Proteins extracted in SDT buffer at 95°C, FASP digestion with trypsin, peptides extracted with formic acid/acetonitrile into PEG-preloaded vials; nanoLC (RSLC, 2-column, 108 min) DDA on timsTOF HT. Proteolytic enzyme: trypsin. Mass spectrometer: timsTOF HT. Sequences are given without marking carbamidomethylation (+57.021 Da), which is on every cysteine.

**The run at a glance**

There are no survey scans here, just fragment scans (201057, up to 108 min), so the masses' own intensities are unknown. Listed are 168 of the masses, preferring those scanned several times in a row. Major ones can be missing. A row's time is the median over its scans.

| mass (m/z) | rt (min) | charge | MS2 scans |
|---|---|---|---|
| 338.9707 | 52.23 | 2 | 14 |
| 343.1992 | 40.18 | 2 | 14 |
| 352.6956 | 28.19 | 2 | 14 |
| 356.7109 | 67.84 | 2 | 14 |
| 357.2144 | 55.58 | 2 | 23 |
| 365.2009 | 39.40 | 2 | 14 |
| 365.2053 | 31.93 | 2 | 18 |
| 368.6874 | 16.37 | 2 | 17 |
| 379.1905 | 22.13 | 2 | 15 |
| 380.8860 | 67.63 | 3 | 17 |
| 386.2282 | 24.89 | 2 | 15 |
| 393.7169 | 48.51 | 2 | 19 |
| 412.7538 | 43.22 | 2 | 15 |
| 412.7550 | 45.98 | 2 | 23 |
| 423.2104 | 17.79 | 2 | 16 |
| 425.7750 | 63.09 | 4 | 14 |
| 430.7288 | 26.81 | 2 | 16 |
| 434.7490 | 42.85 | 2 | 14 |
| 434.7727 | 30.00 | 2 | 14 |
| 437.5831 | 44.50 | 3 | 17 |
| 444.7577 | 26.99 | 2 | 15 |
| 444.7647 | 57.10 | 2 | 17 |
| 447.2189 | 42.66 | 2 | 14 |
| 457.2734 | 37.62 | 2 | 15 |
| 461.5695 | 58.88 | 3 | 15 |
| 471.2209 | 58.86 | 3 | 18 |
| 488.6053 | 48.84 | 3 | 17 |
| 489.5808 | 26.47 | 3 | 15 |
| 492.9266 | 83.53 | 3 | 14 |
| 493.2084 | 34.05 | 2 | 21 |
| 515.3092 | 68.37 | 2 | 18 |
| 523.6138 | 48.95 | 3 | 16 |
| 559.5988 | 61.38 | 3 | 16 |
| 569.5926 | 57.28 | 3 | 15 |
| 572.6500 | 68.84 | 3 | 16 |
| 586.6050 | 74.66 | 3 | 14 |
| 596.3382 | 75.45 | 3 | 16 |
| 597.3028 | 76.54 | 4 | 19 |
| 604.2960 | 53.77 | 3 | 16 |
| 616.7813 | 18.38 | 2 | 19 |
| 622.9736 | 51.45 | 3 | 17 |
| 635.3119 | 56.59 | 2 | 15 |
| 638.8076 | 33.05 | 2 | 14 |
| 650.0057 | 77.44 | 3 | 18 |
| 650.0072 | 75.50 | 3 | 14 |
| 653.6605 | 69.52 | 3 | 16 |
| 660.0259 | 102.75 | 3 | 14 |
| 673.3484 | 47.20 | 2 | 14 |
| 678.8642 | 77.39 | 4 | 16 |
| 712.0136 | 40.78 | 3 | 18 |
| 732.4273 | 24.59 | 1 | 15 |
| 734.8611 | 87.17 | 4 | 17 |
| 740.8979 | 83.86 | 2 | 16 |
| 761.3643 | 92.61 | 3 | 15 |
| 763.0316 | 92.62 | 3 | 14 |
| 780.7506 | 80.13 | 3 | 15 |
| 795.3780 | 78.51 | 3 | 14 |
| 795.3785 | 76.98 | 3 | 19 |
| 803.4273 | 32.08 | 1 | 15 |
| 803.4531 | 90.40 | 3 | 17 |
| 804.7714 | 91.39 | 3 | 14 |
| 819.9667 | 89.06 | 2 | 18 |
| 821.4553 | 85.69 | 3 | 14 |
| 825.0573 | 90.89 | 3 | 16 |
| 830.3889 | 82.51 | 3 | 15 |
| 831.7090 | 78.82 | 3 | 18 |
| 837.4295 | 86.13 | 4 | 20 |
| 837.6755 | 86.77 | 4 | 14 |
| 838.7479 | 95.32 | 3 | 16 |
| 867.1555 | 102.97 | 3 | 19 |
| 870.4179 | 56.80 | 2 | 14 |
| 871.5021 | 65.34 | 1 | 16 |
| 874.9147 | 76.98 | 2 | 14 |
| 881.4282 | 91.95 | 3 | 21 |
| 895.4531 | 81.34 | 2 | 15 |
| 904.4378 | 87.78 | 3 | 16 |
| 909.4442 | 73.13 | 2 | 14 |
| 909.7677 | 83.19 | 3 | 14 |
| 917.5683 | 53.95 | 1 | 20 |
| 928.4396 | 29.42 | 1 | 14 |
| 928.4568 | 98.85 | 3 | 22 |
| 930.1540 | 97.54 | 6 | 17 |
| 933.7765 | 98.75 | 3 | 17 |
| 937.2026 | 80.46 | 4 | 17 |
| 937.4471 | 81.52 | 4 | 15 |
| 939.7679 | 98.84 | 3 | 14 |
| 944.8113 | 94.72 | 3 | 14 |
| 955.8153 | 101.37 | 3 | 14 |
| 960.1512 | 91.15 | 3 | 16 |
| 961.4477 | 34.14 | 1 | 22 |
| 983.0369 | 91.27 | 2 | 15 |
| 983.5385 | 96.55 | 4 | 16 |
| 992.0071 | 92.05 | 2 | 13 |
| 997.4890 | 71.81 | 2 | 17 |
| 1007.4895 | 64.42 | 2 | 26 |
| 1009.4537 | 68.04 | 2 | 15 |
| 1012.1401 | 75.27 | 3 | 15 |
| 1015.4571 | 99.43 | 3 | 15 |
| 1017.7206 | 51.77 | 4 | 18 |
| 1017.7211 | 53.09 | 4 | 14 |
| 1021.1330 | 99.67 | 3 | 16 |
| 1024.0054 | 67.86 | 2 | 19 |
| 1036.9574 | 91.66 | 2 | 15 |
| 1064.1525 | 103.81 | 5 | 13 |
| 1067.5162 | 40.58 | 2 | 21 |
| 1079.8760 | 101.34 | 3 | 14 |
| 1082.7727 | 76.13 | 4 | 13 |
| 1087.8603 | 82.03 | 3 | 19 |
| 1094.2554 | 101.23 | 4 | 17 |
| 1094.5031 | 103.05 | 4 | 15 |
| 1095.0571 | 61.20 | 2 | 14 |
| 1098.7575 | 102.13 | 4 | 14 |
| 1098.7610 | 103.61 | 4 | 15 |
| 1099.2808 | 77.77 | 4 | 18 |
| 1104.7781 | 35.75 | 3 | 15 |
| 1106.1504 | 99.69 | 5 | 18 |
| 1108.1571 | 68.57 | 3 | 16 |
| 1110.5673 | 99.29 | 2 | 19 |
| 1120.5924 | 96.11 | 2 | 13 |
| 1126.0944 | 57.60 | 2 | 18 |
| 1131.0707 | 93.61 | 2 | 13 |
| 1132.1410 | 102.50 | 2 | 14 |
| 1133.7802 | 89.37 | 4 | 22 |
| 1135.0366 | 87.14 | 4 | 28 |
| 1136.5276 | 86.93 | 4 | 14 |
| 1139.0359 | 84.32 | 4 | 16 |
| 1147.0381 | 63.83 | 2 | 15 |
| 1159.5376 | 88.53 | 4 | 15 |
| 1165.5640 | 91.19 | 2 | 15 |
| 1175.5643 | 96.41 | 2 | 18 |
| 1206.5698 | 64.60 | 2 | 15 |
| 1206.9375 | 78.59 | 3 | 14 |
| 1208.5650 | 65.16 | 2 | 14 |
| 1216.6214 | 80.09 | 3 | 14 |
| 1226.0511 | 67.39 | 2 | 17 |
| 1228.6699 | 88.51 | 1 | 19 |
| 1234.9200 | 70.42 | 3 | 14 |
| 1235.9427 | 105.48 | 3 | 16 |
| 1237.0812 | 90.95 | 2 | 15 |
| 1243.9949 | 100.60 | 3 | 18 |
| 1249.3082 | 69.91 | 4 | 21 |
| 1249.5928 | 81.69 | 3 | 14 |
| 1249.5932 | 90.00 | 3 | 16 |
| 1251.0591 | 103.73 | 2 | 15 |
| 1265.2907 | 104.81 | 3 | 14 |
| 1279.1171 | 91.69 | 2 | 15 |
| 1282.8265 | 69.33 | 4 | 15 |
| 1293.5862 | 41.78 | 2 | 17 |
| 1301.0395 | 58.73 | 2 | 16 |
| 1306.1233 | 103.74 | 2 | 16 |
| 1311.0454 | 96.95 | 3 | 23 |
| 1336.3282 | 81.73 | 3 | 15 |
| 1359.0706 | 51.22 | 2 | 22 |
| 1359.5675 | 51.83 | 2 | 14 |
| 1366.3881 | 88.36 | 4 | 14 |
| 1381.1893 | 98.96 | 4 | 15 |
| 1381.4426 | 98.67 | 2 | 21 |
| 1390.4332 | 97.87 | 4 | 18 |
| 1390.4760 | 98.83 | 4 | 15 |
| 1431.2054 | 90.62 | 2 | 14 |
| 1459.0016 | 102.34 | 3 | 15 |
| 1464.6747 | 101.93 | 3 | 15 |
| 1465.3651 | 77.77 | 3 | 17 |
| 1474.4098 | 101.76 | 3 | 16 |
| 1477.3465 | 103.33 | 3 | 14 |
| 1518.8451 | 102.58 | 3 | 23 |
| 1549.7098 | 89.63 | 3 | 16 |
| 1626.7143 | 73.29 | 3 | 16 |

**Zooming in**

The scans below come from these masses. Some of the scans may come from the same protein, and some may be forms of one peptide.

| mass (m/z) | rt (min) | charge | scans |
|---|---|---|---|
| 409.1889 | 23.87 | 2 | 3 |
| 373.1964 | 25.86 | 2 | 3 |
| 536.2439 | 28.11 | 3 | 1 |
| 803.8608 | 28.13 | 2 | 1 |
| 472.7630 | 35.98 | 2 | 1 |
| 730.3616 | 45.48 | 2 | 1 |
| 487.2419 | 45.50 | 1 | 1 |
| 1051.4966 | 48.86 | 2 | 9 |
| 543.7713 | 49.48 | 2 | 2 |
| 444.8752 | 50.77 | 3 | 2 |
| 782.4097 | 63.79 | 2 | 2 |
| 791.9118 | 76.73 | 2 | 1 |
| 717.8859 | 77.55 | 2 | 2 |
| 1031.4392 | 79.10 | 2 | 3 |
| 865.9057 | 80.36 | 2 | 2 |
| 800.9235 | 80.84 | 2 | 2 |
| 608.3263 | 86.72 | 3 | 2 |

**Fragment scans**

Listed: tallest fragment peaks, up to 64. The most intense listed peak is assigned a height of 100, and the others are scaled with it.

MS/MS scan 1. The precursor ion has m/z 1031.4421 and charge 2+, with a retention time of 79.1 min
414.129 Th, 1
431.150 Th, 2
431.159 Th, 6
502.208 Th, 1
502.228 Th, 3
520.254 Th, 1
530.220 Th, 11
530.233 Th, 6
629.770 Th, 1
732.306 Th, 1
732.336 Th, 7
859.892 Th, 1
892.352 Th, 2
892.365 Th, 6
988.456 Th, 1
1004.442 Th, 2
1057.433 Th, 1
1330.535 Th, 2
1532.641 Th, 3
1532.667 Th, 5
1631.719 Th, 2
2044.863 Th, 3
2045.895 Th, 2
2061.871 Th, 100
Proposed peptide: WEDVPEDWLCPDCGVGK
Conf.: good, 90%
Also possible: nothing close
Annotated peaks: 2061.871: precursor, 530.220: b4, 732.336: y7, 431.159: b3, 892.365: y8, 502.228: a4, 1532.641: y13, 1631.719: y14, 1330.535: b10, 1057.433: b8, 520.254: y5

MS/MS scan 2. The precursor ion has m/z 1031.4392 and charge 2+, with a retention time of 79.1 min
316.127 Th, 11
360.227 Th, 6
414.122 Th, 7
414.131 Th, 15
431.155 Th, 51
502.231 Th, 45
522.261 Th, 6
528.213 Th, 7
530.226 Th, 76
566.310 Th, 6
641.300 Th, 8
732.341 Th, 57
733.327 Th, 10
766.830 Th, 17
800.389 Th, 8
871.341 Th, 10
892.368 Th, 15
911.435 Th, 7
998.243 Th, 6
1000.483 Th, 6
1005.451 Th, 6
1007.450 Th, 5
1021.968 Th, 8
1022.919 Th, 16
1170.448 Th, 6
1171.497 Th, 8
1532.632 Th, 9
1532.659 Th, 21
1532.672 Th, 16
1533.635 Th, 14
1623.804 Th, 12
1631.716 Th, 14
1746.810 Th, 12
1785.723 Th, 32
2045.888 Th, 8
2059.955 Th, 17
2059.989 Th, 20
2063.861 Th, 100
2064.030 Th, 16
Same precursor as scan 1 and at about the same time. Recurring here: that scan's b3, b4, y7, y8, y13 and y14.
Proposed peptide: WEDVPEDWLCPDCGVGK
Conf.: firm, 99%
Also possible: nothing close
Annotated peaks: 530.226: b4, 732.341: y7, 431.155: b3, 502.231: a4, 1532.659: y13, 766.830: y13²⁺, 1022.919: precursor-NH3²⁺, 892.368: y8, 1631.716: y14, 316.127: b2, 871.341: b7, 528.213: int(PEDW), 1005.451: y9, 360.227: y4

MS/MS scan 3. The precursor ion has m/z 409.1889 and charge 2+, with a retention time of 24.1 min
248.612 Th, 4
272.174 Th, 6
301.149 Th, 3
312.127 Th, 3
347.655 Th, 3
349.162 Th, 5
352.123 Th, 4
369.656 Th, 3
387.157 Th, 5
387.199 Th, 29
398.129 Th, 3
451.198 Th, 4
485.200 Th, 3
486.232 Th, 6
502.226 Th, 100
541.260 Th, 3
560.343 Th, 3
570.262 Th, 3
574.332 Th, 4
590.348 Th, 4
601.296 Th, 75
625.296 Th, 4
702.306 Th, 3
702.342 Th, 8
Proposed peptide: DTVDDRP
Conf.: firm, 99%
Also possible: nothing close
Annotated peaks: 502.226: y4, 601.296: y5, 387.199: y3, 702.342: y6, 272.174: y2, 486.232: int(VDDR), 702.306: b6, 485.200: y4-NH3, 301.149: y5²⁺

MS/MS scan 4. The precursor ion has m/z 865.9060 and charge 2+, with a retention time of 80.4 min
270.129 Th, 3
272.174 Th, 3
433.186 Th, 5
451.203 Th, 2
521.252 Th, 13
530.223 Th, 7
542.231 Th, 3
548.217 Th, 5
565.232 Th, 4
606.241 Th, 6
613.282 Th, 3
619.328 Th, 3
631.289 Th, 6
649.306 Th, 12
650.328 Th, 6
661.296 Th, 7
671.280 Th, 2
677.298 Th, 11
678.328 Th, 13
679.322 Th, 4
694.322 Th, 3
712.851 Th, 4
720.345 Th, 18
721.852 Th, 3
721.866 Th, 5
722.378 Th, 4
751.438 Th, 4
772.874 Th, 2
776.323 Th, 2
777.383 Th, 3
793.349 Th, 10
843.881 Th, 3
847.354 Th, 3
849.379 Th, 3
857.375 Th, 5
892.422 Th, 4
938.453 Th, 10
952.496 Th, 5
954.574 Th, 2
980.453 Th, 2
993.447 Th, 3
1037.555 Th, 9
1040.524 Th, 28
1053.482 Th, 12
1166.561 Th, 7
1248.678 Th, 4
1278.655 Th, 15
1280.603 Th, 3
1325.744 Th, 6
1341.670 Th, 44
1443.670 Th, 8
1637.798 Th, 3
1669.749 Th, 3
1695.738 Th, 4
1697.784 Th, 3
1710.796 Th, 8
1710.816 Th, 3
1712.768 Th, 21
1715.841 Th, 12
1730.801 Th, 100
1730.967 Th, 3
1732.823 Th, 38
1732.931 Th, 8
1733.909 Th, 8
Proposed peptide: WTYNLDAFAQSMQR
Conf.: firm, 99%
Also possible: nothing close
Annotated peaks: 1730.801: precursor, 720.345: y6, 521.252: y4, 678.328: b5, 649.306: y5, 1053.482: y9, 793.349: b6, 938.453: y8, 1443.670: y12, 661.296: b5-NH3, 1166.561: y10, 631.289: y5-H2O, 650.328: a5, 548.217: b4-NH3, 433.186: b3-H2O, 857.375: precursor-NH3²⁺, 565.232: b4, 847.354: b7-NH3, 993.447: b8-H2O, 1280.603: y11, 772.874: y13²⁺, 776.323: b6-NH3, 451.203: b3

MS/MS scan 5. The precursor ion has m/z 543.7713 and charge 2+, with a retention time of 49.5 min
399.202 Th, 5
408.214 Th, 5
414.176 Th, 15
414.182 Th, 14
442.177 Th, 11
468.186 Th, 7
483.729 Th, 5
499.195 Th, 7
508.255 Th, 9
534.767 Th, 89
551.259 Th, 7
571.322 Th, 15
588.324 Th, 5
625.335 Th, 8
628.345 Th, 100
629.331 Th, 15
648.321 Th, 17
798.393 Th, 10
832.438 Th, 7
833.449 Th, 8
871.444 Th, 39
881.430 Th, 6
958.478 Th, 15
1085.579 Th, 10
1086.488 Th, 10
Proposed peptide: QSGWGGELPR
Conf.: good, 90%
Also possible: nothing close
Annotated peaks: 628.345: y6, 534.767: precursor-H2O²⁺, 871.444: y8, 571.322: y5, 958.478: y9, 442.177: b4-NH3, 499.195: b5-NH3, 399.202: y7-NH3²⁺

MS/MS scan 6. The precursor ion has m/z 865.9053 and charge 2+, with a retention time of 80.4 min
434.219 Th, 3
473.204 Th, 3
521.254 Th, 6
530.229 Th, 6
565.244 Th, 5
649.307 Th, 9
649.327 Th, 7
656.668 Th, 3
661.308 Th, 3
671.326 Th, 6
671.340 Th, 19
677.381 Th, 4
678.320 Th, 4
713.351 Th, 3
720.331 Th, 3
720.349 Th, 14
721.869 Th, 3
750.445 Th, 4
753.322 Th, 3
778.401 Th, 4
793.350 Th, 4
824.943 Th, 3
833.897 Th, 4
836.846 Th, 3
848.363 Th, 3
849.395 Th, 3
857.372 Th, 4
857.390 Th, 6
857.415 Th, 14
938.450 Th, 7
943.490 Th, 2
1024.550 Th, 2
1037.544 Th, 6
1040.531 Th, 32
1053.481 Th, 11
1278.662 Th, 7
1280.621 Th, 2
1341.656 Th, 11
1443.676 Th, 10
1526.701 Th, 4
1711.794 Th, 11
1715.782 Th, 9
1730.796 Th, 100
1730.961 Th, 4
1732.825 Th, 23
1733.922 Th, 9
Same precursor as scan 4 and at about the same time. The peaks in common include scan 4's b6, y4, y5, y6, y8, y9, y11 and y12.
Proposed peptide: WTYNLDAFAQSMQR
Conf.: firm, 99%
Also possible: nothing close
Annotated peaks: 1730.796: precursor, 720.349: y6, 1053.481: y9, 1443.676: y12, 649.307: y5, 938.450: y8, 521.254: y4, 857.390: precursor-NH3²⁺, 565.244: b4, 1526.701: y13-H2O, 793.350: b6, 678.320: b5, 434.219: y3, 661.308: b5-NH3, 849.395: y7-H2O, 1280.621: y11

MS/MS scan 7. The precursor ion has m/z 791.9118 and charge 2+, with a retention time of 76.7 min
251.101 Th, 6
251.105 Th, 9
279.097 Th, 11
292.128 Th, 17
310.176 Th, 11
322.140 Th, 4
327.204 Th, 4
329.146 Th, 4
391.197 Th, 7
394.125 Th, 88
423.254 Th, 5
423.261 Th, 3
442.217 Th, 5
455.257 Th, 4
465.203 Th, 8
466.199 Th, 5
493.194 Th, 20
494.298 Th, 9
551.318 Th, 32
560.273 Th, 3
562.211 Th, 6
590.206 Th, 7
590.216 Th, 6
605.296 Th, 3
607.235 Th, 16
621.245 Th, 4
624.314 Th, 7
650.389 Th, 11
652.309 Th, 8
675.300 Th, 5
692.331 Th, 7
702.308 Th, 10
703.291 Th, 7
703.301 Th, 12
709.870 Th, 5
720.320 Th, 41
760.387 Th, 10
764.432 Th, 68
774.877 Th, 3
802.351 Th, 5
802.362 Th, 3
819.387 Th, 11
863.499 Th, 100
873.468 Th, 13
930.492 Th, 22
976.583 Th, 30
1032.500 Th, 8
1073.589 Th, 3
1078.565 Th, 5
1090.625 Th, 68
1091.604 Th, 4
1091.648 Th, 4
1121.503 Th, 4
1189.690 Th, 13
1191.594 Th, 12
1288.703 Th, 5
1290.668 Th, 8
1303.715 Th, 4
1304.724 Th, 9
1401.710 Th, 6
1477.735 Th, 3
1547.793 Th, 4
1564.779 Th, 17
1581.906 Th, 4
Proposed peptide: DYDVNLVNVGAIYK
Conf.: firm, 99%
Also possible: nothing close
Annotated peaks: 863.499: y8, 394.125: b3, 1090.625: y10, 764.432: y7, 720.320: b6, 551.318: y5, 976.583: y9, 493.194: b4, 607.235: b5, 1189.690: y11, 819.387: b7, 310.176: y2, 650.389: y6, 279.097: b2, 702.308: b6-H2O, 1304.724: y12, 494.298: y4, 1032.500: b9, 590.206: b5-NH3, 703.291: b6-NH3, 251.101: a2, 329.146: int(DVN), 327.204: int(VNL), 802.362: b7-NH3, 1073.589: y10-NH3, 423.261: y3

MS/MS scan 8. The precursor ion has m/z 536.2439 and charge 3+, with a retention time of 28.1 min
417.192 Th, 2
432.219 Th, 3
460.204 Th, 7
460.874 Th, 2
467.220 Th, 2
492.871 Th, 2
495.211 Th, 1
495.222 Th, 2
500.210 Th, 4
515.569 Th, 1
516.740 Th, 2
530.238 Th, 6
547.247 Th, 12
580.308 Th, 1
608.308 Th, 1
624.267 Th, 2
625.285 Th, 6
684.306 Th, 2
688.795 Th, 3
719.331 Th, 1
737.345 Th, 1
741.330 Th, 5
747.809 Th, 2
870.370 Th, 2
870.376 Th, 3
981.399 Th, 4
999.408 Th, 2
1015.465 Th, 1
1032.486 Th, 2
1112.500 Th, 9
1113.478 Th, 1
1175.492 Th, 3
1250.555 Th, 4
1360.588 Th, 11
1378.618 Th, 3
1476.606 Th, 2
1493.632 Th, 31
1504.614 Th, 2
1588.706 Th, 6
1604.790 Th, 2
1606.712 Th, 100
Proposed peptide: IDEHIEEGHDAEGR
Conf.: firm, 99%
Also possible: nothing close
Annotated peaks: 1606.712: precursor, 1493.632: y13, 547.247: y5, 1360.588: y12-H2O, 1112.500: y10, 460.204: y12³⁺, 530.238: precursor-H2O³⁺, 625.285: y11²⁺, 741.330: y7, 981.399: y9-H2O, 500.210: y9²⁺, 432.219: y4, 1175.492: b10, 1378.618: y12, 495.222: b4, 999.408: y9, 684.306: y6, 417.192: y11³⁺, 870.370: y8, 1476.606: y13-NH3, 737.345: b6, 719.331: b6-H2O, 608.308: b5, 580.308: a5

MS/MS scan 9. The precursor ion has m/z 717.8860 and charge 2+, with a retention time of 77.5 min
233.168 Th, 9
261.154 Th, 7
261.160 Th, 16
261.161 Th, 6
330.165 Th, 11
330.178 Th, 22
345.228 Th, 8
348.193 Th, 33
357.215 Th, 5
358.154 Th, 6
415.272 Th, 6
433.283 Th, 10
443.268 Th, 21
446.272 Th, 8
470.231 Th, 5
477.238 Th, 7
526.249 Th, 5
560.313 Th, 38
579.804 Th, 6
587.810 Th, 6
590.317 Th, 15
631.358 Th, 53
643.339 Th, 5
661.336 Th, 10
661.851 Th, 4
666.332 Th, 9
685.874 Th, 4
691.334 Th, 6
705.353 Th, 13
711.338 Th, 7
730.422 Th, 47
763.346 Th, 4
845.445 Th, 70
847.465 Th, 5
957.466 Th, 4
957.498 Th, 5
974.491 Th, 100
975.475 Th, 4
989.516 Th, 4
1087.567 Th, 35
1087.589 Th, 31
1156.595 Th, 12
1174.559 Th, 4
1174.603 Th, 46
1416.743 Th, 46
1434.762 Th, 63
Proposed peptide: LFSIEDVANTGLR
Conf.: firm, 99%
Also possible: nothing close
Annotated peaks: 974.491: y9, 845.445: y8, 1434.762: precursor, 631.358: y6, 730.422: y7, 1174.603: y11, 560.313: y5, 1087.567: y10, 348.193: b3, 330.178: b3-H2O, 443.268: b4-H2O, 261.160: b2, 590.317: b5, 705.353: b6, 1156.595: y11-H2O, 330.165: int(SIE), 661.336: y12²⁺, 233.168: a2, 345.228: y3, 446.272: y4, 477.238: int(FSIE), 587.810: y11²⁺, 957.466: y9-NH3

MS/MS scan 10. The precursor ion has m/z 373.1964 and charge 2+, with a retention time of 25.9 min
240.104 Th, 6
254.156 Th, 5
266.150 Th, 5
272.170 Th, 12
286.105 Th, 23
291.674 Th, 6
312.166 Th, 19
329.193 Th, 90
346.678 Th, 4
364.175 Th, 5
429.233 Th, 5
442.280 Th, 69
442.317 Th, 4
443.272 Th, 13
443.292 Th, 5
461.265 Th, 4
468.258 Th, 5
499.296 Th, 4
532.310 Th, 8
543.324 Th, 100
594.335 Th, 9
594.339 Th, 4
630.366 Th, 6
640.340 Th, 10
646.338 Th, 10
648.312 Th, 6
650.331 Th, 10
Proposed peptide: DSTLGPR
Conf.: firm, 99%
Also possible: nothing close
Annotated peaks: 543.324: y5, 329.193: y3, 442.280: y4, 286.105: b3-H2O, 312.166: y3-NH3, 272.170: y2, 630.366: y6

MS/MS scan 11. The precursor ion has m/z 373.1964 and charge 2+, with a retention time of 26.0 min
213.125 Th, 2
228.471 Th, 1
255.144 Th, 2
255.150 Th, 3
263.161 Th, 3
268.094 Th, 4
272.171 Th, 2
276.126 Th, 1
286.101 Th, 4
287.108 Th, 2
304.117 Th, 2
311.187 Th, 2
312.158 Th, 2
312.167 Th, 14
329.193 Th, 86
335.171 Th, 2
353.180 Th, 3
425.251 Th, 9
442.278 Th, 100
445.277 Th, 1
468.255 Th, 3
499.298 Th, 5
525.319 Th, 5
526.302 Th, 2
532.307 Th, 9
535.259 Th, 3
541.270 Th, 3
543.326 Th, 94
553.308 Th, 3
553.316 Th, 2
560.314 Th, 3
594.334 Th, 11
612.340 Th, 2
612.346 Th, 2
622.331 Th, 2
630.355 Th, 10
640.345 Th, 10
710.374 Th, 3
Same precursor as scan 10 and at about the same time. Shared peaks include scan 10's y2, y3, y4, y5 and y6.
Proposed peptide: DSTLGPR
Conf.: firm, 99%
Also possible: nothing close
Annotated peaks: 442.278: y4, 543.326: y5, 329.193: y3, 312.167: y3-NH3, 630.355: y6, 425.251: y4-NH3, 525.319: y5-H2O, 286.101: b3-H2O, 263.161: y5-H2O²⁺, 526.302: y5-NH3, 304.117: b3, 255.144: y2-NH3, 213.125: y4-NH3²⁺, 612.346: y6-H2O, 272.171: y2

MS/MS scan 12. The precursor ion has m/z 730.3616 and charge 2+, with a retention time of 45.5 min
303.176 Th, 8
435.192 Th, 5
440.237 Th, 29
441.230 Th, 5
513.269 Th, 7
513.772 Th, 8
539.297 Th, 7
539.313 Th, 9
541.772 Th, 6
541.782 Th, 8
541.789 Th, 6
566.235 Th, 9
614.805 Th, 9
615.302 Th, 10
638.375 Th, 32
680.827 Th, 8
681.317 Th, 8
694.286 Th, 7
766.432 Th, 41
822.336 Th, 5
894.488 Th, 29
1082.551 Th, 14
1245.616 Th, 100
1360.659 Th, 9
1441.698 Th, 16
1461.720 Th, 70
Proposed peptide: VDYGMQQVVHGAR
Conf.: firm, 99%
Also possible: nothing close
Annotated peaks: 1245.616: y11, 766.432: y7, 638.375: y6, 440.237: y4, 894.488: y8, 1082.551: y10, 615.302: y11-NH3²⁺ isotope, 566.235: b5, 1360.659: y12, 614.805: y11-NH3²⁺, 303.176: y3, 680.827: y12²⁺, 541.782: y10²⁺, 513.772: y9²⁺ isotope, 513.269: y9²⁺, 694.286: b6, 539.297: y5, 435.192: b4, 822.336: b7

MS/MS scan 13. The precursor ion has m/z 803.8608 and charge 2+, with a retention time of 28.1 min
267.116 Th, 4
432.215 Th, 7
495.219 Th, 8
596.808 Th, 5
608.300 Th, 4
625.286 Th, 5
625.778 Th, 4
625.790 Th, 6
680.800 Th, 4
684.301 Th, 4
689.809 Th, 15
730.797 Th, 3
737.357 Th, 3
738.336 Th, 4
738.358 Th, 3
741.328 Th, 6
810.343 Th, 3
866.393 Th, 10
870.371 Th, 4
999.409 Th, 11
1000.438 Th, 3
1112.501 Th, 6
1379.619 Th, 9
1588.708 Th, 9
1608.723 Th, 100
The same neutral mass as scan 8, in a different charge state and at about the same time. The peaks in common include that scan's b6, y4, y6, y7, y8, y9, y10 and y11²⁺.
Proposed peptide: IDEHIEEGHDAEGR
Conf.: firm, 99%
Also possible: nothing close
Annotated peaks: 689.809: y12²⁺, 999.409: y9, 866.393: b7, 495.219: b4, 432.215: y4, 625.790: y11²⁺ isotope, 741.328: y7, 1112.501: y10, 625.286: y11²⁺, 608.300: b5, 680.800: y12-H2O²⁺, 870.371: y8, 684.301: y6, 737.357: b6

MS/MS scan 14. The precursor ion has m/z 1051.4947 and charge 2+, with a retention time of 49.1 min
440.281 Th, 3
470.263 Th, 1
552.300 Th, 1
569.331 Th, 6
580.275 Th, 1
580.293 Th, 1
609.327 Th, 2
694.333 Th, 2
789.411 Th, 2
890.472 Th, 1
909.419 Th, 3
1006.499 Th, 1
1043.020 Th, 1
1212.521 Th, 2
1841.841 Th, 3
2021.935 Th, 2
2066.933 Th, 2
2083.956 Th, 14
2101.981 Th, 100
Proposed peptide: QVIVEGYTDSTGSANYNQR
Conf.: good, 90%
Also possible: nothing close
Annotated peaks: 2101.981: precursor, 569.331: b5, 909.419: y8, 440.281: b4, 789.411: b7, 694.333: y5, 609.327: b6-NH3, 1212.521: y11, 580.275: y4, 552.300: b5-NH3, 890.472: b8

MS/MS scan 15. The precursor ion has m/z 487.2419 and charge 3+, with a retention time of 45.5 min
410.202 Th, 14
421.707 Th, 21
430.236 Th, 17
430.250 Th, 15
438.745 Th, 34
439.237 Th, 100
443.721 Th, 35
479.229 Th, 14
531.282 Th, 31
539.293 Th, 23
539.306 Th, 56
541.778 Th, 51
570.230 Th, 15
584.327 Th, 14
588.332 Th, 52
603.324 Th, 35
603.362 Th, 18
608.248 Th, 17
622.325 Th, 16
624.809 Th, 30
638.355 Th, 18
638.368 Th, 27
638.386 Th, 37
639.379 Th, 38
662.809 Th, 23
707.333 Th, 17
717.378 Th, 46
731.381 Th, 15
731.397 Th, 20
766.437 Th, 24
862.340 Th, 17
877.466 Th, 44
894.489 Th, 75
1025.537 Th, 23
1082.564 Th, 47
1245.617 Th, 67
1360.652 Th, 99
The same neutral mass as scan 12, in a different charge state and at about the same time. Recurring here: scan 12's y5, y6, y7, y8, y10, y10²⁺, y11 and y12.
Proposed peptide: VDYGMQQVVHGAR
Conf.: firm, 99%
Also possible: nothing close
Annotated peaks: 439.237: y8-NH3²⁺, 1360.652: y12, 894.489: y8, 1245.617: y11, 539.306: y5, 541.778: y10²⁺, 1082.564: y10, 877.466: y8-NH3, 638.368: y6, 766.437: y7, 1025.537: y9

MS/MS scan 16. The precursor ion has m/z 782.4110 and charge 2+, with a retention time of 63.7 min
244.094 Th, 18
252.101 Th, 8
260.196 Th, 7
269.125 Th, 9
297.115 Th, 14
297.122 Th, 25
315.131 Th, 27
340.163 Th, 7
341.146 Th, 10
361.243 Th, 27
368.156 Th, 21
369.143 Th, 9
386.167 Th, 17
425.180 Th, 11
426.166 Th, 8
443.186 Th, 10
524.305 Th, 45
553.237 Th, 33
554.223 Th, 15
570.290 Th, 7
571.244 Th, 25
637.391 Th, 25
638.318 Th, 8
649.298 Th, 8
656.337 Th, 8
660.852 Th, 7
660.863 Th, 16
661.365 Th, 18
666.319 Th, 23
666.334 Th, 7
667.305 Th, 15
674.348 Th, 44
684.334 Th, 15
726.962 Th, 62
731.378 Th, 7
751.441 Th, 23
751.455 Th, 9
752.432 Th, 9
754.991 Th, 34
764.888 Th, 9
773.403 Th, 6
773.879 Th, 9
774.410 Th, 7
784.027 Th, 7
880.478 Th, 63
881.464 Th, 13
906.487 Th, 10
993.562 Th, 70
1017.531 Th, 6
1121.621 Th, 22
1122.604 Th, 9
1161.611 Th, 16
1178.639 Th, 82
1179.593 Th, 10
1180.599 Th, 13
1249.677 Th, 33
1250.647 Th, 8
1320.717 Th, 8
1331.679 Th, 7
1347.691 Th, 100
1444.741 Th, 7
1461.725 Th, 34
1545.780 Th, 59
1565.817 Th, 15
Proposed peptide: ENAAGQIENIYTLK
Conf.: firm, 99%
Also possible: nothing close
Annotated peaks: 1178.639: y10, 993.562: y8, 880.478: y7, 524.305: y4, 553.237: b6-H2O, 1249.677: y11, 315.131: b3, 361.243: y3, 637.391: y5, 571.244: b6, 297.122: b3-H2O, 666.319: b7-H2O, 751.441: y6, 1121.621: y9, 368.156: b4-H2O, 244.094: b2, 661.365: y12²⁺ isotope, 386.167: b4, 1161.611: y10-NH3, 660.863: y12²⁺, 684.334: b7, 554.223: b6-NH3, 667.305: b7-NH3, 425.180: b5-H2O, 443.186: b5, 369.143: b4-NH3, 773.879: precursor-NH3²⁺, 426.166: b5-NH3, 1320.717: y12, 656.337: a7, 260.196: y2, 773.403: precursor-H2O²⁺

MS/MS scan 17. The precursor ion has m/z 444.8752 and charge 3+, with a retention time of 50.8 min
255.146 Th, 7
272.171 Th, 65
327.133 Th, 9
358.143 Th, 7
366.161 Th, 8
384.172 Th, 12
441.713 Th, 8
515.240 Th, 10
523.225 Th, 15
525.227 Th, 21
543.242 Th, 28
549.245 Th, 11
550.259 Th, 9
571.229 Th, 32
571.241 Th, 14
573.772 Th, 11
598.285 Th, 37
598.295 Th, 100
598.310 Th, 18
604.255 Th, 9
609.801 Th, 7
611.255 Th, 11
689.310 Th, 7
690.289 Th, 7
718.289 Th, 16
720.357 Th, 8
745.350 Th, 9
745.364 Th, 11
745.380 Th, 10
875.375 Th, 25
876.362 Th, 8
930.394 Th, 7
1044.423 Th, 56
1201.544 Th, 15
Proposed peptide: WYTHFPNDPR
Conf.: good, 95%
Also possible: nothing close
Annotated peaks: 598.295: y5, 272.171: y2, 1044.423: b8-NH3, 571.241: b9-NH3²⁺, 573.772: y9²⁺, 745.364: y6, 549.245: int(YTHF), 327.133: int(PND), 441.713: y7²⁺, 255.146: y2-NH3

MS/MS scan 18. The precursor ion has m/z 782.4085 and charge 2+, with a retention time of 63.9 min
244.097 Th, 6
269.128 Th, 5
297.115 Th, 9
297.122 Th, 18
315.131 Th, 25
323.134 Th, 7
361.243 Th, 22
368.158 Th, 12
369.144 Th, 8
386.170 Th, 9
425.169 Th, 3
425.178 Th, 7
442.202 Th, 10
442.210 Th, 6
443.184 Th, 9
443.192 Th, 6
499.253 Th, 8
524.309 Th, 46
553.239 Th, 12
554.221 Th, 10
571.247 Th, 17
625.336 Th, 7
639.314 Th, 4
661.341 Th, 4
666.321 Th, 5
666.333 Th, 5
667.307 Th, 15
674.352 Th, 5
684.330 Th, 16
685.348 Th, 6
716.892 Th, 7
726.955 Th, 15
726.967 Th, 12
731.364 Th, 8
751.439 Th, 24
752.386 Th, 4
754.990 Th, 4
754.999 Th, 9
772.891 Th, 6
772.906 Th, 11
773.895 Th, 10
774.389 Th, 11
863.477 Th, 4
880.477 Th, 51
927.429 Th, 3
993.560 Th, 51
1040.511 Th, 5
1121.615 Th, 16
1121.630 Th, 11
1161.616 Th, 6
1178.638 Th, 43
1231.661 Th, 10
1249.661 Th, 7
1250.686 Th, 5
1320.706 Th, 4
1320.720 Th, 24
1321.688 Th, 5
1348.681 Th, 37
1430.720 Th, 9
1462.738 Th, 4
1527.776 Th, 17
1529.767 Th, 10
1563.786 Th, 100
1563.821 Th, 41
The same precursor as scan 16 and at about the same time. Recurring here: scan 16's y4, y6, y7, y8, y9, y10, y11 and y12.
Proposed peptide: ENAAGQIENIYTLK
Conf.: firm, 99%
Also possible: nothing close
Annotated peaks: 880.477: y7, 993.560: y8, 524.309: y4, 1178.638: y10, 315.131: b3, 1320.720: y12, 751.439: y6, 361.243: y3, 297.122: b3-H2O, 571.247: b6, 1121.615: y9, 684.330: b7, 667.307: b7-NH3, 368.158: b4-H2O, 553.239: b6-H2O, 774.389: precursor-NH3²⁺ isotope, 773.895: precursor-NH3²⁺, 554.221: b6-NH3, 1231.661: y11-H2O, 386.170: b4, 369.144: b4-NH3, 625.336: y11²⁺, 1249.661: y11, 425.178: b5-H2O, 244.097: b2, 1161.616: y10-NH3, 443.192: b5, 666.321: b7-H2O, 1040.511: b10, 927.429: b9

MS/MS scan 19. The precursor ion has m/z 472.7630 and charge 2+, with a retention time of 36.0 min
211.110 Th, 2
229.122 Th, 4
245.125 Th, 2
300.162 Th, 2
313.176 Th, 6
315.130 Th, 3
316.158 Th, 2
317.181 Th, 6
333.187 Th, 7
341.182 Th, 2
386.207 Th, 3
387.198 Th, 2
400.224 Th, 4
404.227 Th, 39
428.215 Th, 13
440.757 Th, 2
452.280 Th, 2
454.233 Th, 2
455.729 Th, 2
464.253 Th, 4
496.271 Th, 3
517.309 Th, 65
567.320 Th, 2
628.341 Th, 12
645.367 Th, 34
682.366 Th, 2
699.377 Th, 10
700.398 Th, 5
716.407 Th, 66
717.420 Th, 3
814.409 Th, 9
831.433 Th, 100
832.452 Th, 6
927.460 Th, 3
Proposed peptide: IDAQLAASR
Conf.: firm, 99%
Also possible: nothing close
Annotated peaks: 831.433: y8, 716.407: y7, 517.309: y5, 404.227: y4, 645.367: y6, 428.215: b4, 628.341: y6-NH3, 699.377: y7-NH3, 814.409: y8-NH3, 333.187: y3, 229.122: b2, 464.253: precursor-NH3²⁺, 315.130: int(DAQ), 316.158: y3-NH3, 245.125: y2-NH3, 211.110: b2-H2O, 387.198: y4-NH3

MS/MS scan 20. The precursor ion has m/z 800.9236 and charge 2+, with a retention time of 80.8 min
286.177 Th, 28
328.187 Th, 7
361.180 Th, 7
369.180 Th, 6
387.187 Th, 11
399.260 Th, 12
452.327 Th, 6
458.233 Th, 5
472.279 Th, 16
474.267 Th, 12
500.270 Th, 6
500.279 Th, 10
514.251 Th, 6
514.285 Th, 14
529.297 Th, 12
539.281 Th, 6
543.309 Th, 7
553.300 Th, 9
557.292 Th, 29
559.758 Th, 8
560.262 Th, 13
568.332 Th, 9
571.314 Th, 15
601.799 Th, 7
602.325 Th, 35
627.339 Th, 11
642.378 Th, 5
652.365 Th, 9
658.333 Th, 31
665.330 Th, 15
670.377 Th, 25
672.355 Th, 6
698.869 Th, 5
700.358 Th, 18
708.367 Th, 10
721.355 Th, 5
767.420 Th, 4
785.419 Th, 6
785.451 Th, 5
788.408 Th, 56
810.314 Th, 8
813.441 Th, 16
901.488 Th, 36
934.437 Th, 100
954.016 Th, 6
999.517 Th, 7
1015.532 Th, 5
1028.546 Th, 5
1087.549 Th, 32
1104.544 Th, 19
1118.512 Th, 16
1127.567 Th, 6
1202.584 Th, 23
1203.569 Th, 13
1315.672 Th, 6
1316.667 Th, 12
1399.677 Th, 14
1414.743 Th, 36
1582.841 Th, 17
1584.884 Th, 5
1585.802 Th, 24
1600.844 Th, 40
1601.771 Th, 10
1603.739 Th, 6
Proposed peptide: SVVLDGELWQLDAR
Conf.: firm, 99%
Also possible: nothing close
Annotated peaks: 788.408: y6, 1600.844: precursor, 1414.743: y12, 901.488: y7, 602.325: y5, 1087.549: y9, 658.333: y11²⁺, 286.177: b3, 1202.584: y10, 700.358: b7, 813.441: b8, 571.314: b6, 514.285: b5, 399.260: b4, 474.267: y4, 553.300: b6-H2O, 328.187: int(VLD), 361.180: y3, 601.799: y10²⁺, 999.517: b9, 672.355: a7, 1127.567: b10, 1315.672: y11, 698.869: y12-H2O²⁺

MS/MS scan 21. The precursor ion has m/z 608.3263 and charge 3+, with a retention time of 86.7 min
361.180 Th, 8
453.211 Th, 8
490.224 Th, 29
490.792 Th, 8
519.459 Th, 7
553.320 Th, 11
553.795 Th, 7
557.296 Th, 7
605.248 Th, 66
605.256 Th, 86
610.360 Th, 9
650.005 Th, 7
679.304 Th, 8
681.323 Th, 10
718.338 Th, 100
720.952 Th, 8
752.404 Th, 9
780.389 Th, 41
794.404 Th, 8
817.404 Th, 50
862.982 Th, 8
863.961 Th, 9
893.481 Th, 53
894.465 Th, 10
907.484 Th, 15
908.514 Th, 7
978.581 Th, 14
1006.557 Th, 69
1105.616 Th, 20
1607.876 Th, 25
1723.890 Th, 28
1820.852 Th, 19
Proposed peptide: VDLSHVEILVLDEADR
Conf.: firm, 99%
Also possible: nothing close
Annotated peaks: 718.338: y6, 605.256: y5, 1006.557: b9, 893.481: b8, 817.404: y7, 780.389: b7, 490.224: y4, 1723.890: y15, 1105.616: b10, 553.320: b10²⁺, 361.180: y3, 453.211: int(DLSH)

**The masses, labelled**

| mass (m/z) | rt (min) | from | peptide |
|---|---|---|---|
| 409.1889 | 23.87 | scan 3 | DTVDDRP |
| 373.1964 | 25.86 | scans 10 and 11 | DSTLGPR |
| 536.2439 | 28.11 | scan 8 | IDEHIEEGHDAEGR |
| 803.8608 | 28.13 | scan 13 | IDEHIEEGHDAEGR |
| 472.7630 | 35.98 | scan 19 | IDAQLAASR |
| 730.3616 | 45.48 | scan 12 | VDYGMQQVVHGAR |
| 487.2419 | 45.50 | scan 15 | VDYGMQQVVHGAR |
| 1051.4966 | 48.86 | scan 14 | QVIVEGYTDSTGSANYNQR |
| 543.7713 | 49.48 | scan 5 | QSGWGGELPR |
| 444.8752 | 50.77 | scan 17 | WYTHFPNDPR |
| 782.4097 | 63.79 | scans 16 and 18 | ENAAGQIENIYTLK |
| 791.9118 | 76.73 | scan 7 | DYDVNLVNVGAIYK |
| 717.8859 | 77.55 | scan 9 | LFSIEDVANTGLR |
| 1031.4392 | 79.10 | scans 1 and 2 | WEDVPEDWLCPDCGVGK |
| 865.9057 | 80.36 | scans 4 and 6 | WTYNLDAFAQSMQR |
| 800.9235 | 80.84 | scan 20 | SVVLDGELWQLDAR |
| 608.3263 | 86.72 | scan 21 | VDLSHVEILVLDEADR |